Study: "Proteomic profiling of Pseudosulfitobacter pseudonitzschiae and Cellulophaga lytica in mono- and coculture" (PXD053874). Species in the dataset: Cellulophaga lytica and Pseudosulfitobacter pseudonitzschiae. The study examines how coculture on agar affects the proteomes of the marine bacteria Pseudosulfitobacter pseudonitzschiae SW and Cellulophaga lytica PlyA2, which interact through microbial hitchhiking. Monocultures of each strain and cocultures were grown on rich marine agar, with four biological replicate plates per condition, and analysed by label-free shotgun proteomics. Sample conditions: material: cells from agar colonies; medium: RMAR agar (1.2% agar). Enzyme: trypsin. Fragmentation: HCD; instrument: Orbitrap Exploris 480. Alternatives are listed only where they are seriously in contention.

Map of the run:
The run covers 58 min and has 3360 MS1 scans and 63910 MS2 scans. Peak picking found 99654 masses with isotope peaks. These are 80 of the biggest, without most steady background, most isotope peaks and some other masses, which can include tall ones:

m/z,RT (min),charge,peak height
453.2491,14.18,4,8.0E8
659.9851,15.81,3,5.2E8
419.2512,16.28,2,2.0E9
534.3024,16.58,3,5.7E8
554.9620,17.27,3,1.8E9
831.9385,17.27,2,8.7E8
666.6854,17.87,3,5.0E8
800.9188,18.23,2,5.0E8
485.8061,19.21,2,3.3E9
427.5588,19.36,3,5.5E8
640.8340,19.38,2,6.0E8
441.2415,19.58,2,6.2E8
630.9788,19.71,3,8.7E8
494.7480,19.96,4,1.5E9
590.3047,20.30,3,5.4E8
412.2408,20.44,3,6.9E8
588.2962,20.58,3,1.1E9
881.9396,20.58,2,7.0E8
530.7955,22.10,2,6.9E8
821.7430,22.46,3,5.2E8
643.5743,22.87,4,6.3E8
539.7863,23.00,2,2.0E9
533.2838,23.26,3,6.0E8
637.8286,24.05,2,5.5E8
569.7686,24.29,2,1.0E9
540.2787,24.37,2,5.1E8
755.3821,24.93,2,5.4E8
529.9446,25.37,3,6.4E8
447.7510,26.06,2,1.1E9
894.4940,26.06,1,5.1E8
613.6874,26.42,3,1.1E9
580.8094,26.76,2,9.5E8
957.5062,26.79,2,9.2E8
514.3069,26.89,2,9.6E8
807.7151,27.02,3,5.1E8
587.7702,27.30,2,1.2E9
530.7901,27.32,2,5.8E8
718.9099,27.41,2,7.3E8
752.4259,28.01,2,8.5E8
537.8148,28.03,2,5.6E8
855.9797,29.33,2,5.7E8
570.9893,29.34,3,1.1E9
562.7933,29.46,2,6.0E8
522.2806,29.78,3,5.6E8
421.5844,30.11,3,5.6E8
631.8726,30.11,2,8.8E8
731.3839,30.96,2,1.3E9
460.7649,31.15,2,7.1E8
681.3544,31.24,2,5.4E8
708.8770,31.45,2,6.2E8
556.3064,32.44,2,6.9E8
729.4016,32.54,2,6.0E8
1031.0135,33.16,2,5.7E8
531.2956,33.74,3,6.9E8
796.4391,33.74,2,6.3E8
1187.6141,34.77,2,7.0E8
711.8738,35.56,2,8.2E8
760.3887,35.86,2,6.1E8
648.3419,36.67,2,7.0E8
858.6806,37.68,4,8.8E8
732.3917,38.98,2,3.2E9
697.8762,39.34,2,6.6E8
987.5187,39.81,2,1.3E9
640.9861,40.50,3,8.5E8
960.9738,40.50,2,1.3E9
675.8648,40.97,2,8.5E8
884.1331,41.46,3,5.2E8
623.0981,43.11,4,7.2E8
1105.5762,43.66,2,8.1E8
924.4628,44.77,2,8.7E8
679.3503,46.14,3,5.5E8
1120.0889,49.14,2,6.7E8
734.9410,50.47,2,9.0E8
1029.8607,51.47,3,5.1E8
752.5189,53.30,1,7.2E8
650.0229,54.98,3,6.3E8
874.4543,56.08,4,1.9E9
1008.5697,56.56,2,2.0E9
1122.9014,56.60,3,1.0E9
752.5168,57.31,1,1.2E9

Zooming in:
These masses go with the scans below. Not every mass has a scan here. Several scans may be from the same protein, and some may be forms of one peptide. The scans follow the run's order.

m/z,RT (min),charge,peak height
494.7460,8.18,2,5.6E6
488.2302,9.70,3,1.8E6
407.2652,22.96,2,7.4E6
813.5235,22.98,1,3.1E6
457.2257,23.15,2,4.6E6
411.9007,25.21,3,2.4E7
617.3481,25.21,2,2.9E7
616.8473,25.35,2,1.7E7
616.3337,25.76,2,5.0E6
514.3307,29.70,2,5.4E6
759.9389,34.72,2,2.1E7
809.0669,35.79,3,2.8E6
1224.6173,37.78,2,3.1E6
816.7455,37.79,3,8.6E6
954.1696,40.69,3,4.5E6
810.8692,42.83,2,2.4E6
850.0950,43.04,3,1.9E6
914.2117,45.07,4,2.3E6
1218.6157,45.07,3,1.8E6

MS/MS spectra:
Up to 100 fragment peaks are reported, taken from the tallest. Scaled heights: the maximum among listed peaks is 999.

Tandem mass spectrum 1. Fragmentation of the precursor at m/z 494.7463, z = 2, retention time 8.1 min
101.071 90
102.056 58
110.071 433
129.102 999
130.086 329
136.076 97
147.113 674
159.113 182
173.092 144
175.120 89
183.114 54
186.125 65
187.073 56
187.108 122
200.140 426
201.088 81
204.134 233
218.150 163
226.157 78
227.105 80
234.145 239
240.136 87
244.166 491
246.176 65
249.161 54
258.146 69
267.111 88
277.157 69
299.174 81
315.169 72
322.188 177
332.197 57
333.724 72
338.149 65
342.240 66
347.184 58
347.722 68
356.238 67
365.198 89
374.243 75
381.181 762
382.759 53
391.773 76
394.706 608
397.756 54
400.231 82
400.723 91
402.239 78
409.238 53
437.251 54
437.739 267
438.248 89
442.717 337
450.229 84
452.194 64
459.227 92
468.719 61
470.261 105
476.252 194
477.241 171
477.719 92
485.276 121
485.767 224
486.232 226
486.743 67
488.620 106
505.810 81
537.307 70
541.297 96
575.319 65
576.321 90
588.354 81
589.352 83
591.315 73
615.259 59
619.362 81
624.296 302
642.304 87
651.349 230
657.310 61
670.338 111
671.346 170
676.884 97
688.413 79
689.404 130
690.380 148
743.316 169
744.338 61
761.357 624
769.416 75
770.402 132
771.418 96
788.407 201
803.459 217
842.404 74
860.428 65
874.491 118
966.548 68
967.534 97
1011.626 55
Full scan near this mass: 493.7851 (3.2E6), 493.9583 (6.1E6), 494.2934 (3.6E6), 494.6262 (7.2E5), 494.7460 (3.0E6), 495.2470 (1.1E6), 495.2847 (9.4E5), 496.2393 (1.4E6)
Peak assignments: 147.113 = y1, 374.243 = y4, 537.307 = y5, 651.349 = y6, 788.407 = y7, 394.706 = y7(2+), 459.227 = y8(2+), 201.088 = b2, 338.149 = b3, 452.194 = b4, 615.259 = b5, 743.316 = b7, 129.102 = y1-18, 130.086 = y1-17, 450.229 = y8-18(2+), 173.092 = a2, 486.232 = parent-17(2+), 102.056 = imm. E, 110.071 = imm. H, 136.076 = imm. Y
Likeliest peptide: AEHNYAGVK [near certain, 99%]
Protein: Galactokinase (Celly_2359, F0RGX3)

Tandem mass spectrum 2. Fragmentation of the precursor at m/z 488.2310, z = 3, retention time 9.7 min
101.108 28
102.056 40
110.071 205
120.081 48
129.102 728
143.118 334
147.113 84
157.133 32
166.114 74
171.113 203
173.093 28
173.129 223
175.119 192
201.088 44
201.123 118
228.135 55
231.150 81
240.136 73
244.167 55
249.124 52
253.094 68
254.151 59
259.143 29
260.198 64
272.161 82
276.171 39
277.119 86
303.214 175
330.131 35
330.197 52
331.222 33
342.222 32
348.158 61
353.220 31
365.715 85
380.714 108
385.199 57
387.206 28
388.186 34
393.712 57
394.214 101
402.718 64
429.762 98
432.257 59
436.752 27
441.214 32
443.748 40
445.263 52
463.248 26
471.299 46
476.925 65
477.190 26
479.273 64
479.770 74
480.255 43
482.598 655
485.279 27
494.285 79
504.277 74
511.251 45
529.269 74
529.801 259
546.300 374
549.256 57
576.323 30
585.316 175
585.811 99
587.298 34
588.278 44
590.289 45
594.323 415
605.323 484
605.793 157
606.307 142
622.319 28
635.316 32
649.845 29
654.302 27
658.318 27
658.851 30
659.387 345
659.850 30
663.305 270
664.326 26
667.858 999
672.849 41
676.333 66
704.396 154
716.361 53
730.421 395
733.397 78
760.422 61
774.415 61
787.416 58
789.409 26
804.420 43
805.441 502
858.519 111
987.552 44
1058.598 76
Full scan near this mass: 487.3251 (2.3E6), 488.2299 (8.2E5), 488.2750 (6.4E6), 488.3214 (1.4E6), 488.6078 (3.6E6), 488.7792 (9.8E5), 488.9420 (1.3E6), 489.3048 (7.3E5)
Peak assignments: 175.119 = y1, 331.222 = y2, 166.114 = y2(2+), 441.214 = y7(2+), 549.256 = y9(2+), 605.793 = y10(2+), 663.305 = y11(2+), 253.094 = b2, 654.302 = y11-18(2+), 102.056 = imm. E, 110.071 = imm. H
Likeliest peptide: HDLSESAYNDRR [very likely, 90%]
Protein: Galactokinase (Celly_2359, F0RGX3)
Probable co-eluting peptide: AVTVTANTAK, charge 2, m/z 488.28; its peaks: 147.113 = y1, 171.113 = b2, 272.161 = b3, 504.277 = y5, 605.323 = y6, 704.396 = y7, 805.441 = y8

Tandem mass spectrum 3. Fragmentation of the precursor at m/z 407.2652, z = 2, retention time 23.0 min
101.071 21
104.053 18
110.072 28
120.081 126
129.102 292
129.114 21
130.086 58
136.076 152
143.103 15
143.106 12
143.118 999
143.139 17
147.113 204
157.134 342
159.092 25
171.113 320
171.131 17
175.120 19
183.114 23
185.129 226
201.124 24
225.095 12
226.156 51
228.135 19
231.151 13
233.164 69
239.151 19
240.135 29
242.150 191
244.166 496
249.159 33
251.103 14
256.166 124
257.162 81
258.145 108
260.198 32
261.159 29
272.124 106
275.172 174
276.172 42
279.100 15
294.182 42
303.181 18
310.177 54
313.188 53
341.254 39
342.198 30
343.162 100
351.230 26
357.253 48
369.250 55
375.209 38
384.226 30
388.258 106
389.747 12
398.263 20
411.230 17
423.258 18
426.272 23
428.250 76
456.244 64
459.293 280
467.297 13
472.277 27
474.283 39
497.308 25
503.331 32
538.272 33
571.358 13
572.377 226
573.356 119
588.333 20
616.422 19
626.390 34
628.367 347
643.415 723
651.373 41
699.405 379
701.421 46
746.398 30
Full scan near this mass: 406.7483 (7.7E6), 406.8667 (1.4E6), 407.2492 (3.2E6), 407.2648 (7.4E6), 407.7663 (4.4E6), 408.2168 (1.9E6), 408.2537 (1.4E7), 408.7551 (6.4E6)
Peak assignments: 147.113 = y1, 275.172 = y2, 388.258 = y3, 459.293 = y4, 572.377 = y5, 643.415 = y6, 171.113 = b2, 242.150 = b3, 426.272 = b5, 129.102 = y1-18, 130.086 = y1-17, 257.162 = y2-18, 258.145 = y2-17, 626.390 = y6-17, 143.118 = a2, 398.263 = parent-18(2+), 256.166 = int. ALA, 313.188 = int. AIQ, 369.250 = int. IALA, 101.071 = imm. Q
Likeliest peptide: GIALAIQK [near certain, 99%]
Protein: Galactokinase (Celly_2359, F0RGX3)
Probable co-eluting peptide: IAGVDIPK, charge 2, m/z 406.75; its peaks: 185.129 = b2, 244.166 = y2, 357.253 = y3, 456.244 = b5, 472.277 = y4, 628.367 = y6, 699.405 = y7

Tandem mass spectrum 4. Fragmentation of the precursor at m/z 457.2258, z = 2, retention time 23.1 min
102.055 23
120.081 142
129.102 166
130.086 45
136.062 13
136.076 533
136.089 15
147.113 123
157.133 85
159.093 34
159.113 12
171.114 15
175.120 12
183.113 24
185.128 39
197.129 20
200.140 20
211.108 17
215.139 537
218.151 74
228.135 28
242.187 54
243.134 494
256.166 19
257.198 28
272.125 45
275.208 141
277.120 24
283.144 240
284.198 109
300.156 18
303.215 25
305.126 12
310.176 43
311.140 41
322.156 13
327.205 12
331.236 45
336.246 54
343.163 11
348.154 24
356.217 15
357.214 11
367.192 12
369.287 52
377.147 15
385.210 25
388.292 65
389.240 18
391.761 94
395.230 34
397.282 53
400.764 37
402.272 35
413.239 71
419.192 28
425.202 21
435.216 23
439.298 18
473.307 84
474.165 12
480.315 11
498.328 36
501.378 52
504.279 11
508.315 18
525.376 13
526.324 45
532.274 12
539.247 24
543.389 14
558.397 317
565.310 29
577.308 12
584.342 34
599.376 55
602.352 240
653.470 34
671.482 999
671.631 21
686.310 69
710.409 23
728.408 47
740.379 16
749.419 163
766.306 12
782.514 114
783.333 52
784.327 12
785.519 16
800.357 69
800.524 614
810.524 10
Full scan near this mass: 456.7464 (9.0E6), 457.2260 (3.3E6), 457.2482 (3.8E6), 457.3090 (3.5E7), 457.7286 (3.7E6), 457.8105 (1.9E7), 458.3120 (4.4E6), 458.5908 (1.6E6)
Peak assignments: 147.113 = y1, 310.176 = y2, 425.202 = y3, 539.247 = y4, 686.310 = y5, 800.357 = y6, 228.135 = b2, 129.102 = y1-18, 130.086 = y1-17, 783.333 = y6-17, 211.108 = b2-17, 200.140 = a2, 120.081 = imm. F, 136.076 = imm. Y
Likeliest peptide: LNFNDYK [near certain, 99%]
Protein: Galactokinase (Celly_2359, F0RGX3)
Probable co-eluting peptide: YFEAALAK, charge 2, m/z 456.75; its peaks: 218.151 = y2, 311.140 = b2, 331.236 = y3, 402.272 = y4, 473.307 = y5, 602.352 = y6, 749.419 = y7

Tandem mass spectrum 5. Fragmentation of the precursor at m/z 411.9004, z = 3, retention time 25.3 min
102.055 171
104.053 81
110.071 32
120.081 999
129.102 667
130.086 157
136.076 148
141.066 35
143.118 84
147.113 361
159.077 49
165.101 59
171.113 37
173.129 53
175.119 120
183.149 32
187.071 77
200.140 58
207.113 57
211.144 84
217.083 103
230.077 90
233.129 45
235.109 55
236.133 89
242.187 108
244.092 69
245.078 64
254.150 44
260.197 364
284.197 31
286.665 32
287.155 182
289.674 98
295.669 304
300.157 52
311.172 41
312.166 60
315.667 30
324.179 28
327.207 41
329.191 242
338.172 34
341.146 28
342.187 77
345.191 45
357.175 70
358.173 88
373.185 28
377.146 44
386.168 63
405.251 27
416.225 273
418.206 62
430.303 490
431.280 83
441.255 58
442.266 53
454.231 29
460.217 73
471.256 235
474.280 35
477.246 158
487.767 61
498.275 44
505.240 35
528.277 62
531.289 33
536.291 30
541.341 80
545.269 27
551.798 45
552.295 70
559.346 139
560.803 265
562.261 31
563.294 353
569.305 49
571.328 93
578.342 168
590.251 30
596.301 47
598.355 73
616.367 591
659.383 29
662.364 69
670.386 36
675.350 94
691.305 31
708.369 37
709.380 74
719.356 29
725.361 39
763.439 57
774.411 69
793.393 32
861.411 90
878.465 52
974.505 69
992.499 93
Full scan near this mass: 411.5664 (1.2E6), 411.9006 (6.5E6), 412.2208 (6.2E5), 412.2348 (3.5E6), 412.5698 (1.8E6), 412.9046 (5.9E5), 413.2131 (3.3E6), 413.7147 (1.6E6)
Peak assignments: 175.119 = y1, 329.191 = y3, 165.101 = y3(2+), 416.225 = y4, 563.294 = y5, 662.364 = y6, 793.393 = y7, 327.207 = b3, 571.328 = b5, 670.386 = b6, 312.166 = y3-17, 342.187 = int. PLM, 441.255 = int. PLMV, 675.350 = int. PLMVFS, 104.053 = imm. M, 120.081 = imm. F
Likeliest peptide: TKPLMVFSPGR picked at isotope +1 [near certain, 99%]
Protein: Galactokinase (Celly_2359, F0RGX3)

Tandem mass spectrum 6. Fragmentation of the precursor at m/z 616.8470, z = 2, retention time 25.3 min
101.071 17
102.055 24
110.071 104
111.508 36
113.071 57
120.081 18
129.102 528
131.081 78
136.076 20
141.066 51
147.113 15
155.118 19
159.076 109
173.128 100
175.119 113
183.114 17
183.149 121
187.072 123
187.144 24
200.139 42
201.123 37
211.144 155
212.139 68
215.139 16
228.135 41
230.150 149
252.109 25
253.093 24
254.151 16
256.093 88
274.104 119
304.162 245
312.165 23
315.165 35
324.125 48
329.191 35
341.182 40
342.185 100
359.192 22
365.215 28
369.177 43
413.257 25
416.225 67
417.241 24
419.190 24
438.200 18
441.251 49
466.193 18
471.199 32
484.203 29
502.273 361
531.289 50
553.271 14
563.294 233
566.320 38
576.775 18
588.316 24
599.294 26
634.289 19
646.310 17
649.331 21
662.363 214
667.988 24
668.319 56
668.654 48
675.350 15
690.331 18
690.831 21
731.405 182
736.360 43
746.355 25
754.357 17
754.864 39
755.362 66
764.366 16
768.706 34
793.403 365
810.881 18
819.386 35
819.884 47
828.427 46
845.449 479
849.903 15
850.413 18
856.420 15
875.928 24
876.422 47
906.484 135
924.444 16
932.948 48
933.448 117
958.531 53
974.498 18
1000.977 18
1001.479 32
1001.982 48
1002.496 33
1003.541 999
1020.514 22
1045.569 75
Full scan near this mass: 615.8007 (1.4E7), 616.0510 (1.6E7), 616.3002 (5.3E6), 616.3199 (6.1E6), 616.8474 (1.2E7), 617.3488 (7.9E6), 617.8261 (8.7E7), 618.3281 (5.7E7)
Peak assignments: 175.119 = y1, 329.191 = y3, 416.225 = y4, 563.294 = y5, 662.363 = y6, 793.403 = y7, 906.484 = y8, 1003.541 = y9, 502.273 = y9(2+), 566.320 = y10(2+), 230.150 = b2, 312.165 = y3-17, 212.139 = b2-18, 342.185 = int. PLM, 441.251 = int. PLMV, 675.350 = int. PLMVFS, 120.081 = imm. F
Likeliest peptide: TKPLMVFSPGR [near certain, 99%]
Protein: Galactokinase (Celly_2359, F0RGX3)

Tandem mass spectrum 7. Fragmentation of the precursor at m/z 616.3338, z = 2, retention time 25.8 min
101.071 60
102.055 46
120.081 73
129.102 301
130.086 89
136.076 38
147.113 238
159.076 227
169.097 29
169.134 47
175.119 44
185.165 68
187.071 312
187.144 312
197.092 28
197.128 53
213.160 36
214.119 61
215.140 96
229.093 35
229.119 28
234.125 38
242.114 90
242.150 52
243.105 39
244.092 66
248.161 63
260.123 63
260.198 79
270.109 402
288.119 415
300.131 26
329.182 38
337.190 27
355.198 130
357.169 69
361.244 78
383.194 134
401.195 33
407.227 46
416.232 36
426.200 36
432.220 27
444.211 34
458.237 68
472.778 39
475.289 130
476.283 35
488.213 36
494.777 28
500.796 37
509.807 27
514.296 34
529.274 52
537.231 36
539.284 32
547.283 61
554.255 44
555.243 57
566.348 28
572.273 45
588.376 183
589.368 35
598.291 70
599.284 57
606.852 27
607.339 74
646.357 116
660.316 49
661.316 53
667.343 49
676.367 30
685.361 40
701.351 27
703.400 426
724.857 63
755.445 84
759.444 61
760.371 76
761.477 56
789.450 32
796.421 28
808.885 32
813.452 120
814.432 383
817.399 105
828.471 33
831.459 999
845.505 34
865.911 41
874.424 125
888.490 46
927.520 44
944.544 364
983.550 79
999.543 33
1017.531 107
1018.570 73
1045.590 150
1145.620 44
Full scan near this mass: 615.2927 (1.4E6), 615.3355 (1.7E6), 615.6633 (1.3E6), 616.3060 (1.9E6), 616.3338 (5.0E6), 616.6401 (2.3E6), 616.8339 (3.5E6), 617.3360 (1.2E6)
Peak assignments: 147.113 = y1, 260.198 = y2, 361.244 = y3, 475.289 = y4, 588.376 = y5, 703.400 = y6, 831.459 = y7, 416.232 = y7(2+), 944.544 = y8, 472.778 = y8(2+), 1045.590 = y9, 187.071 = b2, 288.119 = b3, 129.102 = y1-18, 130.086 = y1-17, 813.452 = y7-18, 814.432 = y7-17, 407.227 = y7-18(2+), 927.520 = y8-17, 514.296 = y9-18(2+), 270.109 = b3-18, 383.194 = b4-18, 159.076 = a2, 260.123 = a3, 187.144 = int. TI-28, 197.128 = int. TI-18, 215.140 = int. TI, 229.119 = int. DL, 242.150 = int. IQ, 244.092 = int. QD, 329.182 = int. LNT, 444.211 = int. DLNT, 101.071 = imm. Q
Likeliest peptide: DATIQDLNTIK [near certain, 99%]
Protein: Galactokinase (Celly_2359, F0RGX3)

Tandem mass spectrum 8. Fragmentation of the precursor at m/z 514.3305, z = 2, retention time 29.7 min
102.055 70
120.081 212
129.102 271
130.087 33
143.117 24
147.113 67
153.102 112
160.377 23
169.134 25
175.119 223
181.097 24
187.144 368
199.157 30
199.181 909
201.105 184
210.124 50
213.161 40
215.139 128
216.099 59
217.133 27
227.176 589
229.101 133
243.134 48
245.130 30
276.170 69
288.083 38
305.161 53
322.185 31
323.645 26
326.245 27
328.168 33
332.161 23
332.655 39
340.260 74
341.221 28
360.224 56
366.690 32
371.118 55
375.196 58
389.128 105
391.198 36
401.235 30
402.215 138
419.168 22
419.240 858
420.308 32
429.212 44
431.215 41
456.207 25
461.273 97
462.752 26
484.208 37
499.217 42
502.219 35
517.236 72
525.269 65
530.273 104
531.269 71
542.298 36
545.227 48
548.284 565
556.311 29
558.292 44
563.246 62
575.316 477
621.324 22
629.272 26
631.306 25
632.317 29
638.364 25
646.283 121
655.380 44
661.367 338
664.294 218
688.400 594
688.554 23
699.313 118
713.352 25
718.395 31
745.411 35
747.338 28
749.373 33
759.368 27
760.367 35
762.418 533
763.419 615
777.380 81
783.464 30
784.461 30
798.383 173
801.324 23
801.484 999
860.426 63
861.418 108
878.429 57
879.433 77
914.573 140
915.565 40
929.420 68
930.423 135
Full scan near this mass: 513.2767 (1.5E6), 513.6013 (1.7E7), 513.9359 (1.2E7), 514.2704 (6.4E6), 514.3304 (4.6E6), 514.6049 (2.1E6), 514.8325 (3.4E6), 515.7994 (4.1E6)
Peak assignments: 147.113 = y1, 360.224 = y3, 461.273 = y4, 575.316 = y5, 688.400 = y6, 801.484 = y7, 914.573 = y8, 227.176 = b2, 340.260 = b3, 129.102 = y1-18, 130.087 = y1-17, 558.292 = y5-17, 784.461 = y7-17, 199.181 = a2, 341.221 = int. LIN, 429.212 = int. NTNV
Likeliest peptide: LLLINTNVK [near certain, 99%]
Protein: Galactokinase (Celly_2359, F0RGX3)

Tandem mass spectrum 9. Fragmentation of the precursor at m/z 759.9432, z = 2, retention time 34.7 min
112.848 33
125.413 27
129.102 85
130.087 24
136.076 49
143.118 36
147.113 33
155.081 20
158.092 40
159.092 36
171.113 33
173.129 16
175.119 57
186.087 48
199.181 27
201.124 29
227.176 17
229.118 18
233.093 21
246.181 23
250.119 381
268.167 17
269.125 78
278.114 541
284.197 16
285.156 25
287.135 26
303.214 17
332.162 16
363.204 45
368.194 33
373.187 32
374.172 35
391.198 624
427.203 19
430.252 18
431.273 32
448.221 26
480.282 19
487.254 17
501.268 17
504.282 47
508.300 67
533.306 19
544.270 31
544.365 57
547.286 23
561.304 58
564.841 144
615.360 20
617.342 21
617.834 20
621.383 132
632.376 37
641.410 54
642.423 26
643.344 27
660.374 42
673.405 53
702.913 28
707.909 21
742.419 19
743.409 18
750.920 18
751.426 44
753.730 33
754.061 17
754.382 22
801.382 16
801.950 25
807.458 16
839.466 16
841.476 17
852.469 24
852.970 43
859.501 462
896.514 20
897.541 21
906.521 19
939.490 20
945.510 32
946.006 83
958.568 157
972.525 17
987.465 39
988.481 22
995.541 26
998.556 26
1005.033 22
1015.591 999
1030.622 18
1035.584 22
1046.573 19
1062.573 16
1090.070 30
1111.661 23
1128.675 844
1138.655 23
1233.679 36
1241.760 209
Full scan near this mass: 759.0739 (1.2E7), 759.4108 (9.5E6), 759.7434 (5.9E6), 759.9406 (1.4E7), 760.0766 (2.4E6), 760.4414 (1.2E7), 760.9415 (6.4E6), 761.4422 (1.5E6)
Peak assignments: 175.119 = y1, 303.214 = y2, 431.273 = y3, 673.405 = y5, 859.501 = y7, 430.252 = y7(2+), 958.568 = y8, 1015.591 = y9, 508.300 = y9(2+), 1128.675 = y10, 564.841 = y10(2+), 1241.760 = y11, 621.383 = y11(2+), 702.913 = y12(2+), 278.114 = b2, 391.198 = b3, 504.282 = b4, 561.304 = b5, 660.374 = b6, 158.092 = y1-17, 743.409 = y6-17, 998.556 = y9-17, 373.187 = b3-18, 374.172 = b3-17, 487.254 = b4-17, 643.344 = b6-17, 742.419 = b7-17, 250.119 = a2, 363.204 = a3, 533.306 = a5, 632.376 = a6, 751.426 = parent-17(2+), 143.118 = int. LG-28, 171.113 = int. LG, 199.181 = int. IL-28, 227.176 = int. IL, 284.197 = int. ILG, 136.076 = imm. Y
Likeliest peptide: NYILGVVSEIQKR [very likely, 90%]
Protein: Galactokinase (Celly_2359, F0RGX3)

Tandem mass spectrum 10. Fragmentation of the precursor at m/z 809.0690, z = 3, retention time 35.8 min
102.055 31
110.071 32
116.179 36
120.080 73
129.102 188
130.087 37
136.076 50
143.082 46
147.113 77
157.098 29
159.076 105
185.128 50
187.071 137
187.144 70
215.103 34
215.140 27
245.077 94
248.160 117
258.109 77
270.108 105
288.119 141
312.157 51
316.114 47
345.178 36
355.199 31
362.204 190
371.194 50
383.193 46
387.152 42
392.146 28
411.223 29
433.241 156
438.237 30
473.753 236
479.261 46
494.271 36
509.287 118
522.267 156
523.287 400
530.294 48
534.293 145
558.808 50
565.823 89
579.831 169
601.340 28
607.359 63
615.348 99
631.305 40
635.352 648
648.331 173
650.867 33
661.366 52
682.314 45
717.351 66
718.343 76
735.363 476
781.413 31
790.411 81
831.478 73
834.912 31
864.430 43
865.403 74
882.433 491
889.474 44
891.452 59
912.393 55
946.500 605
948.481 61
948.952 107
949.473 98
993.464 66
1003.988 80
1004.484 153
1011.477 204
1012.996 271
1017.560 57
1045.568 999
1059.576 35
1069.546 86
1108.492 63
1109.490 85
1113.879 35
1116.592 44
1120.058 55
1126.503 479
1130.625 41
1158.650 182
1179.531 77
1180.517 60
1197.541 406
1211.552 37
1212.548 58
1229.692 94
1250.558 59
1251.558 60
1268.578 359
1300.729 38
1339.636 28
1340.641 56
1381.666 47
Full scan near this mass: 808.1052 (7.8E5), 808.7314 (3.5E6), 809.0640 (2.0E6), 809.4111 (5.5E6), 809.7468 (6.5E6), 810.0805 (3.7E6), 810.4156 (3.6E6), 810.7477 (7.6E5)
Against scan 7, this peptide measures about 1193.53 Da heavier. Recurring here: scan 7's b2, b3 and y1. Shifted by that mass, divided by the ion's charge: that scan's y7(2+) to 1012.996 (y17(2+) here), y8(2+) to 1069.546 (y18(2+) here).
Peak assignments: 147.113 = y1, 438.237 = y3, 682.314 = y5, 912.393 = y7, 1211.552 = y10, 1339.636 = y11, 834.912 = y14(2+), 891.452 = y15(2+), 948.952 = y16(2+), 1012.996 = y17(2+), 1069.546 = y18(2+), 1120.058 = y19(2+), 187.071 = b2, 288.119 = b3, 129.102 = y1-18, 130.087 = y1-17, 718.343 = y12-17(2+), 882.433 = y15-18(2+), 1003.988 = y17-18(2+), 1004.484 = y17-17(2+), 270.108 = b3-18, 383.193 = b4-18, 159.076 = a2, 102.055 = imm. E, 136.076 = imm. Y
Likeliest peptide: DATIQDLN(deam)TIKADITEEDYQK [likely, 80%] / DATIQDLNTIKADITEEDYQK picked at isotope +1 [long shot, 5%]
Protein: Galactokinase (Celly_2359, F0RGX3)

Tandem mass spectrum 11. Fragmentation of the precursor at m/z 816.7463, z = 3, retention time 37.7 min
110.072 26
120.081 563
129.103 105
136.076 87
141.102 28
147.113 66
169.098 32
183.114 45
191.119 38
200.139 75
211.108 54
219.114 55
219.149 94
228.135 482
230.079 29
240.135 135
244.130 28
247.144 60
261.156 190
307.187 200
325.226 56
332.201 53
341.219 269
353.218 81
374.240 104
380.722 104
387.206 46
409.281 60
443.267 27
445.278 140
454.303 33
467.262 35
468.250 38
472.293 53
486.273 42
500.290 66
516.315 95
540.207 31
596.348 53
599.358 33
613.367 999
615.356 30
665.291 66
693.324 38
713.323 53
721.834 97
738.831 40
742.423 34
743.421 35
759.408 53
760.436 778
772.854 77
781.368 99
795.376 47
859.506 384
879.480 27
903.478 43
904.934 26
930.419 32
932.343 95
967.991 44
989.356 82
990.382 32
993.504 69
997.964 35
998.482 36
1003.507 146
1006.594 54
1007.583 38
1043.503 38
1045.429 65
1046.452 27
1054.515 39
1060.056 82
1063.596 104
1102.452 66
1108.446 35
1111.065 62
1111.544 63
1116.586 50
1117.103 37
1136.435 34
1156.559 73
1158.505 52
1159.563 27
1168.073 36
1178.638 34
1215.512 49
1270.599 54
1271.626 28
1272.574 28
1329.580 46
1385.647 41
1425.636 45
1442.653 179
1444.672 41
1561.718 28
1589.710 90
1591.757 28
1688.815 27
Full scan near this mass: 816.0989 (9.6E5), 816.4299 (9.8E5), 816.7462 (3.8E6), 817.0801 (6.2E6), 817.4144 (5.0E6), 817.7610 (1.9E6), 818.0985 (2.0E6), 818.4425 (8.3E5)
Peak assignments: 147.113 = y1, 261.156 = y2, 374.240 = y3, 445.278 = y4, 516.315 = y5, 613.367 = y6, 307.187 = y6(2+), 760.436 = y7, 380.722 = y7(2+), 859.506 = y8, 1063.596 = y10, 904.934 = y16(2+), 997.964 = y18(2+), 1054.515 = y19(2+), 1168.073 = y21(2+), 228.135 = b2, 341.219 = b3, 454.303 = b4, 993.504 = b9, 1156.559 = b10, 1270.599 = b11, 1385.647 = b12, 693.324 = b12(2+), 1442.653 = b13, 721.834 = b13(2+), 1589.710 = b14, 795.376 = b14(2+), 129.103 = y1-18, 244.130 = y2-17, 596.348 = y6-17, 1159.563 = y21-17(2+), 211.108 = b2-17, 759.408 = b7-18, 1425.636 = b13-17, 713.323 = b13-17(2+), 200.139 = a2, 141.102 = int. PA-28, 169.098 = int. PA, 219.149 = int. FV-28, 230.079 = int. ND, 240.135 = int. PAA, 247.144 = int. FV, 353.218 = int. PAAI, 387.206 = int. FPAA, 467.262 = int. PAAIN, 110.072 = imm. H, 120.081 = imm. F, 136.076 = imm. Y
Likeliest peptide: INLIGEHTDYNDGFVFPAAINK [near certain, 99%]
Protein: Galactokinase (Celly_2359, F0RGX3)

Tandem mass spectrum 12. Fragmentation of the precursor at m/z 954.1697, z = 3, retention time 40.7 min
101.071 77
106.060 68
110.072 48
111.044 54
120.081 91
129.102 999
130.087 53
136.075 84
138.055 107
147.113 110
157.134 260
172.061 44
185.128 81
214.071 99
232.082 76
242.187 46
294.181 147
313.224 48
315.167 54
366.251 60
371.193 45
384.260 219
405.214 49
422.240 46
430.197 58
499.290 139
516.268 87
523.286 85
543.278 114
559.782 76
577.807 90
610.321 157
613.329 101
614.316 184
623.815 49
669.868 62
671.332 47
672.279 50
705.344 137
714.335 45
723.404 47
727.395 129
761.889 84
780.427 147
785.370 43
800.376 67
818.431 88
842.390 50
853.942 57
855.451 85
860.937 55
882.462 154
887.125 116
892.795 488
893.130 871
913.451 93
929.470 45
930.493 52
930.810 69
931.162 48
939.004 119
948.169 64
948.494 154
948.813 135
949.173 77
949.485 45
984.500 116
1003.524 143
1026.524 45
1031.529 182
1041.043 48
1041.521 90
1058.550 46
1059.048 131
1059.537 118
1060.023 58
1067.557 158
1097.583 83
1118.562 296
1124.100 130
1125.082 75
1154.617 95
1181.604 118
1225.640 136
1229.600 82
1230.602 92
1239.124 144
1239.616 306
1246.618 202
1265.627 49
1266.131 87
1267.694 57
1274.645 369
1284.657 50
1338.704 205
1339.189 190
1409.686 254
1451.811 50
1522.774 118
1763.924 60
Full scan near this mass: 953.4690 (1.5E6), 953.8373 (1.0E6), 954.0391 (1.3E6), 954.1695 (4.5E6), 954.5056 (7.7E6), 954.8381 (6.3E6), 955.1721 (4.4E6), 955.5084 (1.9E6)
Peak assignments: 147.113 = y1, 294.181 = y2, 422.240 = y3, 523.286 = y4, 610.321 = y5, 723.404 = y6, 780.427 = y7, 1031.529 = y9, 516.268 = y9(2+), 1118.562 = y10, 559.782 = y10(2+), 1246.618 = y11, 623.815 = y11(2+), 1409.686 = y12, 705.344 = y12(2+), 1522.774 = y13, 761.889 = y13(2+), 818.431 = y14(2+), 853.942 = y15(2+), 1763.924 = y16, 882.462 = y16(2+), 939.004 = y17(2+), 1003.524 = y18(2+), 1067.557 = y19(2+), 1124.100 = y20(2+), 1181.604 = y21(2+), 1239.124 = y22(2+), 1274.645 = y23(2+), 892.795 = y24(3+), 185.128 = b2, 313.224 = b3, 384.260 = b4, 499.290 = b5, 614.316 = b6, 727.395 = b7, 855.451 = b8, 984.500 = b9, 1097.583 = b10, 1154.617 = b11, 577.807 = b11(2+), 1225.640 = b12, 613.329 = b12(2+), 669.868 = b13(2+), 1451.811 = b14, 1041.043 = b19(2+), 129.102 = y1-18, 130.087 = y1-17, 405.214 = y3-17, 1229.600 = y11-17, 930.493 = y17-17(2+), 1058.550 = y19-18(2+), 1059.048 = y19-17(2+), 1230.602 = y22-17(2+), 1265.627 = y23-18(2+), 1266.131 = y23-17(2+), 366.251 = b4-18, 157.134 = a2, 948.169 = parent-18(3+), 948.494 = parent-17(3+), 242.187 = int. IK, 315.167 = int. KAD, 371.193 = int. IQE, 430.197 = int. KADD, 101.071 = imm. Q, 110.072 = imm. H, 120.081 = imm. F, 136.075 = imm. Y, 893.130 = y24(3+) M+1, 1239.616 = y22(2+) M+1
Likeliest peptide: AIKADDIQELGALLYQSHNGLSTQFK [near certain, 99%]
Protein: Galactokinase (Celly_2359, F0RGX3)

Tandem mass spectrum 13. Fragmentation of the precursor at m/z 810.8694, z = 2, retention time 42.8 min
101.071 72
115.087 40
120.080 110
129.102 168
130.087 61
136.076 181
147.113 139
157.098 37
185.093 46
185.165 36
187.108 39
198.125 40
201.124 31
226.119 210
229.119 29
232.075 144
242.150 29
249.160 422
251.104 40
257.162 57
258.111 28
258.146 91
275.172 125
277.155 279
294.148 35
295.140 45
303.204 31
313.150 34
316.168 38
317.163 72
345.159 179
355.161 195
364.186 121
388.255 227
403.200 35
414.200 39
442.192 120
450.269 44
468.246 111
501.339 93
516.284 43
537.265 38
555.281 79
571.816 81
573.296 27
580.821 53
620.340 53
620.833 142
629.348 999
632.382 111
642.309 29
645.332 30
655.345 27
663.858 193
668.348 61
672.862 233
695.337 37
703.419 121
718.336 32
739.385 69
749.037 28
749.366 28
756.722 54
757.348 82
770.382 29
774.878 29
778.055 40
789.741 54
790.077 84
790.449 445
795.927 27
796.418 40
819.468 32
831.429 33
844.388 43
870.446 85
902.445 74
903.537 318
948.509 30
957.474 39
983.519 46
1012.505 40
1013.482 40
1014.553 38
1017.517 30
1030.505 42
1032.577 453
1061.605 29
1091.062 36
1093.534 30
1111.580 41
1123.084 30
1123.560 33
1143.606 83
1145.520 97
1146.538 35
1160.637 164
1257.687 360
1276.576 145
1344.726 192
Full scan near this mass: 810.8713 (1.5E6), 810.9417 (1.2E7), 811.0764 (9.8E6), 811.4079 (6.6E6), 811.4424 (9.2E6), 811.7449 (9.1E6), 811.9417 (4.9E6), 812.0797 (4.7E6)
Peak assignments: 147.113 = y1, 303.204 = y3, 450.269 = y4, 668.348 = y6, 739.385 = y7, 902.445 = y8, 1030.505 = y9, 1145.520 = y10, 1276.576 = y11, 695.337 = y12(2+), 232.075 = b2, 345.159 = b3, 129.102 = y1-18, 130.087 = y1-17, 1012.505 = y9-18, 1013.482 = y9-17, 317.163 = a3, 101.071 = imm. Q, 120.080 = imm. F, 136.076 = imm. Y
Likeliest peptide: C[+71.0371]GIMDQYASMFGVK [very likely, 90%]
Protein: Galactokinase (Celly_2359, F0RGX3)
Probable co-eluting peptide: LYSPQELSAMILQK, charge 2, m/z 810.94; its peaks: 275.172 = y2, 277.155 = b2, 364.186 = b3, 388.255 = y3, 501.339 = y4, 632.382 = y5, 703.419 = y6, 790.449 = y7, 831.429 = b7, 903.537 = y8, 1032.577 = y9, 1160.637 = y10, 1257.687 = y11, 1344.726 = y12

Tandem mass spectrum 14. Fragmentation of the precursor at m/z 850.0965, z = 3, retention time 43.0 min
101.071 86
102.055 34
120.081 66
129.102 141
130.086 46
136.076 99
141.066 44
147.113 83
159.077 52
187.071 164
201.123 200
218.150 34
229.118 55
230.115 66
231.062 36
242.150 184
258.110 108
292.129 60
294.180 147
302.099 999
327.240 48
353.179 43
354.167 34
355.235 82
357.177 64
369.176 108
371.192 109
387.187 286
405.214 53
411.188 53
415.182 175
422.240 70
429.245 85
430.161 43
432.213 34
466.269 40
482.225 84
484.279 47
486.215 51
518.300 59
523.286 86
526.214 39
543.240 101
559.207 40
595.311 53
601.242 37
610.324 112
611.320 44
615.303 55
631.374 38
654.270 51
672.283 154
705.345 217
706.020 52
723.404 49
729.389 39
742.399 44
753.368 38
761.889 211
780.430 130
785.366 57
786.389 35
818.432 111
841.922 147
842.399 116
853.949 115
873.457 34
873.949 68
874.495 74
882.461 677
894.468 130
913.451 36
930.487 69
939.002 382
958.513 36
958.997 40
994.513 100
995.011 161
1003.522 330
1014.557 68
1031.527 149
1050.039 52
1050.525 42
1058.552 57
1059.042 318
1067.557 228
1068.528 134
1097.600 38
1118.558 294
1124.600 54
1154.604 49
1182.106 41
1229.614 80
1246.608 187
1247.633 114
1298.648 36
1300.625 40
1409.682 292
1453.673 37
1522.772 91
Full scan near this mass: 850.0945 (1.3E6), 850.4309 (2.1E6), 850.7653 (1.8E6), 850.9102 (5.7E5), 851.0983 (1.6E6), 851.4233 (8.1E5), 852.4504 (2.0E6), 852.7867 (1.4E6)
Against scan 12, the neutral mass is about 312.22 Da lighter. Recurring here: scan 12's y13, y13(2+), y14(2+), y15(2+), y16(2+), y17(2+), y18(2+) and y19(2+). Moved by the same mass: scan 12's b5 to 187.071 (b2 here), b6 to 302.099 (b3 here), b7 to 415.182 (b4 here), b8 to 543.240 (b5 here), b9 to 672.283 (b6 here).
Peak assignments: 147.113 = y1, 294.180 = y2, 422.240 = y3, 523.286 = y4, 610.324 = y5, 723.404 = y6, 780.430 = y7, 894.468 = y8, 1031.527 = y9, 1118.558 = y10, 1246.608 = y11, 1409.682 = y12, 705.345 = y12(2+), 1522.772 = y13, 761.889 = y13(2+), 818.432 = y14(2+), 853.949 = y15(2+), 882.461 = y16(2+), 939.002 = y17(2+), 1003.522 = y18(2+), 1067.557 = y19(2+), 187.071 = b2, 302.099 = b3, 415.182 = b4, 543.240 = b5, 672.283 = b6, 785.366 = b7, 842.399 = b8, 913.451 = b17(2+), 129.102 = y1-18, 130.086 = y1-17, 405.214 = y3-17, 615.303 = y11-17(2+), 753.368 = y13-17(2+), 873.457 = y16-18(2+), 873.949 = y16-17(2+), 930.487 = y17-17(2+), 994.513 = y18-18(2+), 995.011 = y18-17(2+), 1058.552 = y19-18(2+), 1059.042 = y19-17(2+), 526.214 = b5-17, 654.270 = b6-18, 159.077 = a2, 387.187 = a4, 201.123 = int. LS, 229.118 = int. DI, 230.115 = int. TQ, 231.062 = int. DD, 242.150 = int. IQ, 258.110 = int. QE, 292.129 = int. YQ, 353.179 = int. IQE-18, 355.235 = int. LGAL, 357.177 = int. DIQ, 371.192 = int. IQE, 484.279 = int. IQEL, 518.300 = int. LLYQ, 101.071 = imm. Q, 102.055 = imm. E, 120.081 = imm. F, 136.076 = imm. Y
Likeliest peptide: ADDIQELGALLYQSHNGLSTQFK [near certain, 99%]
Protein: Galactokinase (Celly_2359, F0RGX3)

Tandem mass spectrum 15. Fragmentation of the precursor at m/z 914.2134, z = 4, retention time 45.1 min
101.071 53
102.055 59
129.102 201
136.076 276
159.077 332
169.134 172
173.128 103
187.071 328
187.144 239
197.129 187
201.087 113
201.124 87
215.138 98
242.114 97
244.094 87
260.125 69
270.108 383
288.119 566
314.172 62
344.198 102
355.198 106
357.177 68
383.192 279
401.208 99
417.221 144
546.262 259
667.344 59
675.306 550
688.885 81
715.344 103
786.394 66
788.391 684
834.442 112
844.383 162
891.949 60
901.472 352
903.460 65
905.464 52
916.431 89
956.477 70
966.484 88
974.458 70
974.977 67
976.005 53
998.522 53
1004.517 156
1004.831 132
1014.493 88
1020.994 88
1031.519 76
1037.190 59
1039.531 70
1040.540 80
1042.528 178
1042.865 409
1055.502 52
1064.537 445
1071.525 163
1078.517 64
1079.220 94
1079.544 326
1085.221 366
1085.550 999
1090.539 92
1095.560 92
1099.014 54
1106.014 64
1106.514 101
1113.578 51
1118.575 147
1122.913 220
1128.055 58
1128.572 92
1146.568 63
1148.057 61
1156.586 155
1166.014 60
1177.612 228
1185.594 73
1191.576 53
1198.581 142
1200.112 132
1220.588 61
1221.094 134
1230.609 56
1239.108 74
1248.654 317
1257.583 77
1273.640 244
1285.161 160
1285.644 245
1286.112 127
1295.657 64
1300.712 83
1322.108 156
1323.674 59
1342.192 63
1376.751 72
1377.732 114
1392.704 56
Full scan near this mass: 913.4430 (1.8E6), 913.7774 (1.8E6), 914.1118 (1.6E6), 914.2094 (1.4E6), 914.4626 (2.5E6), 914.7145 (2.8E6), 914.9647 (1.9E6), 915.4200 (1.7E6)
Peak assignments: 417.221 = y3, 546.262 = y4, 675.306 = y5, 788.391 = y6, 901.472 = y7, 1064.537 = y8, 1177.612 = y9, 1248.654 = y10, 1376.751 = y11, 688.885 = y11(2+), 834.442 = y13(2+), 891.949 = y14(2+), 956.477 = y15(2+), 1020.994 = y16(2+), 1071.525 = y17(2+), 1128.055 = y18(2+), 1185.594 = y19(2+), 1221.094 = y20(2+), 1285.161 = y21(2+), 966.484 = y24(3+), 1042.528 = y26(3+), 1085.221 = y27(3+), 1122.913 = y28(3+), 1156.586 = y29(3+), 187.071 = b2, 288.119 = b3, 401.208 = b4, 1085.550 = b10, 1239.108 = b22(2+), 1295.657 = b23(2+), 270.108 = b3-18, 383.192 = b4-18, 1230.609 = b22-17(2+), 159.077 = a2, 260.125 = a3, 187.144 = int. TI-28, 197.129 = int. TI-18, 215.138 = int. TI, 244.094 = int. QD, 357.177 = int. IQD, 101.071 = imm. Q, 102.055 = imm. E, 136.076 = imm. Y, 1042.865 = y26(3+) M+1
Likeliest peptide: DATIQDLNTIKADITEEDYQKALYIIEENQR [near certain, 99%]
Protein: Galactokinase (Celly_2359, F0RGX3)

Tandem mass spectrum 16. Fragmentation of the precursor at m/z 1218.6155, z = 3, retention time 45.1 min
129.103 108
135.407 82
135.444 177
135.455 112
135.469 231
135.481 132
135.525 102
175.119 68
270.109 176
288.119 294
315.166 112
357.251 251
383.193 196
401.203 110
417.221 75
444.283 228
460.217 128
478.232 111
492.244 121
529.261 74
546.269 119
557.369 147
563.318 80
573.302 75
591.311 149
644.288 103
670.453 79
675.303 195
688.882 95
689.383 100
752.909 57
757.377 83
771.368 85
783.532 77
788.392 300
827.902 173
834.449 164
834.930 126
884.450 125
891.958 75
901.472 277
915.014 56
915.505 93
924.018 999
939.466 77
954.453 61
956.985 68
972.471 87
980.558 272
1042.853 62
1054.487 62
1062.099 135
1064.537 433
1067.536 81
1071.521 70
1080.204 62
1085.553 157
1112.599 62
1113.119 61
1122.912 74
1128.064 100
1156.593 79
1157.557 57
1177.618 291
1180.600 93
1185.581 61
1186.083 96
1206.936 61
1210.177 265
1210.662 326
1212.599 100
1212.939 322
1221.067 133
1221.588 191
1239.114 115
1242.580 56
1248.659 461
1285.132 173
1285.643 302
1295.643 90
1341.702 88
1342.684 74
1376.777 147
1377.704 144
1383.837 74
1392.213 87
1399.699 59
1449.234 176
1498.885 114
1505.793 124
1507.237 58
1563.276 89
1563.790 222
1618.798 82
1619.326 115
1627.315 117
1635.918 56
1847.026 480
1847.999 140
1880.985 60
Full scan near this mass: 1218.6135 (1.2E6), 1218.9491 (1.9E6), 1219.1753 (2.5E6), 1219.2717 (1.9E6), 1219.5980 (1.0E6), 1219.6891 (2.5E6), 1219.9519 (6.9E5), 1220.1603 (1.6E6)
The same neutral mass as scan 15, at another charge and at about the same time. Recurring here: that scan's y13(2+), y14(2+), y17(2+), y18(2+), y19(2+), y21(2+), y28(3+) and y29(3+).
Peak assignments: 175.119 = y1, 417.221 = y3, 546.269 = y4, 675.303 = y5, 788.392 = y6, 901.472 = y7, 1064.537 = y8, 1177.618 = y9, 1248.659 = y10, 1376.777 = y11, 688.882 = y11(2+), 752.909 = y12(2+), 834.449 = y13(2+), 891.958 = y14(2+), 1071.521 = y17(2+), 1128.064 = y18(2+), 1185.581 = y19(2+), 1285.132 = y21(2+), 1341.702 = y22(2+), 1392.213 = y23(2+), 1449.234 = y24(2+), 1505.793 = y25(2+), 1563.276 = y26(2+), 1627.315 = y27(2+), 1122.912 = y28(3+), 1156.593 = y29(3+), 288.119 = b3, 401.203 = b4, 529.261 = b5, 644.288 = b6, 757.377 = b7, 972.471 = b9, 1085.553 = b10, 1399.699 = b13, 1239.114 = b22(2+), 1295.643 = b23(2+), 1619.326 = b28(2+), 771.368 = y6-17, 884.450 = y7-17, 1618.798 = y27-17(2+), 270.109 = b3-18, 383.193 = b4-18, 954.453 = b9-18, 1067.536 = b10-18, 1212.599 = parent-18(3+), 1212.939 = parent-17(3+), 689.383 = y11(2+) M+1, 1186.083 = y19(2+) M+1, 1285.643 = y21(2+) M+1, 1563.790 = y26(2+) M+1
Likeliest peptide: DATIQDLNTIKADITEEDYQKALYIIEENQR [near certain, 99%]
Protein: Galactokinase (Celly_2359, F0RGX3)
Probable co-eluting peptide: VNTYLPNHDTSGLEILILSPLK, charge 2, m/z 1219.17; its peaks: 315.166 = b3, 357.251 = y3, 444.283 = y4, 478.232 = b4, 557.369 = y5, 591.311 = b5, 670.453 = y6, 783.532 = y7, 939.466 = b8, 1242.580 = b11, 1498.885 = y14, 1847.026 = y17, 1880.985 = b17

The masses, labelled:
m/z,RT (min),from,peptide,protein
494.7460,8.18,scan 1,AEHNYAGVK,Galactokinase (F0RGX3)
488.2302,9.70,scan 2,HDLSESAYNDRR,Galactokinase (F0RGX3)
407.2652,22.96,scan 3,GIALAIQK,Galactokinase (F0RGX3)
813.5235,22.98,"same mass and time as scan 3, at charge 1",GIALAIQK,Galactokinase (F0RGX3)
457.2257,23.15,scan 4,LNFNDYK,Galactokinase (F0RGX3)
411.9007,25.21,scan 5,TKPLMVFSPGR picked at isotope +1,Galactokinase (F0RGX3)
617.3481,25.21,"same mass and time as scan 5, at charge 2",TKPLMVFSPGR picked at isotope +1,Galactokinase (F0RGX3)
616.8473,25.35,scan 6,TKPLMVFSPGR,Galactokinase (F0RGX3)
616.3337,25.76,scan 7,DATIQDLNTIK,Galactokinase (F0RGX3)
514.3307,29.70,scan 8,LLLINTNVK,Galactokinase (F0RGX3)
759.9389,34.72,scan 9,NYILGVVSEIQKR,Galactokinase (F0RGX3)
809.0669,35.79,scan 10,DATIQDLN(deam)TIKADITEEDYQK (uncertain),Galactokinase (F0RGX3)
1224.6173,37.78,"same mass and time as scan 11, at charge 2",INLIGEHTDYNDGFVFPAAINK,Galactokinase (F0RGX3)
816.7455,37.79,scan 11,INLIGEHTDYNDGFVFPAAINK,Galactokinase (F0RGX3)
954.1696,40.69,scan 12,AIKADDIQELGALLYQSHNGLSTQFK,Galactokinase (F0RGX3)
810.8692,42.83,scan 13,C[+71.0371]GIMDQYASMFGVK,Galactokinase (F0RGX3)
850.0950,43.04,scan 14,ADDIQELGALLYQSHNGLSTQFK,Galactokinase (F0RGX3)
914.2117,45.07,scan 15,DATIQDLNTIKADITEEDYQKALYIIEENQR,Galactokinase (F0RGX3)
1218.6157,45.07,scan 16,DATIQDLNTIKADITEEDYQKALYIIEENQR,Galactokinase (F0RGX3)

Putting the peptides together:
- Scans 1, 2, 3, 4, 5, 6, 7, 8, 9, 10, 11, 12, 13, 14, 15 and 16: 14 peptides of Galactokinase (Celly_2359, F0RGX3). These scans cover residues 19-59, 93-105, 160-182, 200-227, 244-274 and 281-306 of its 382 residues.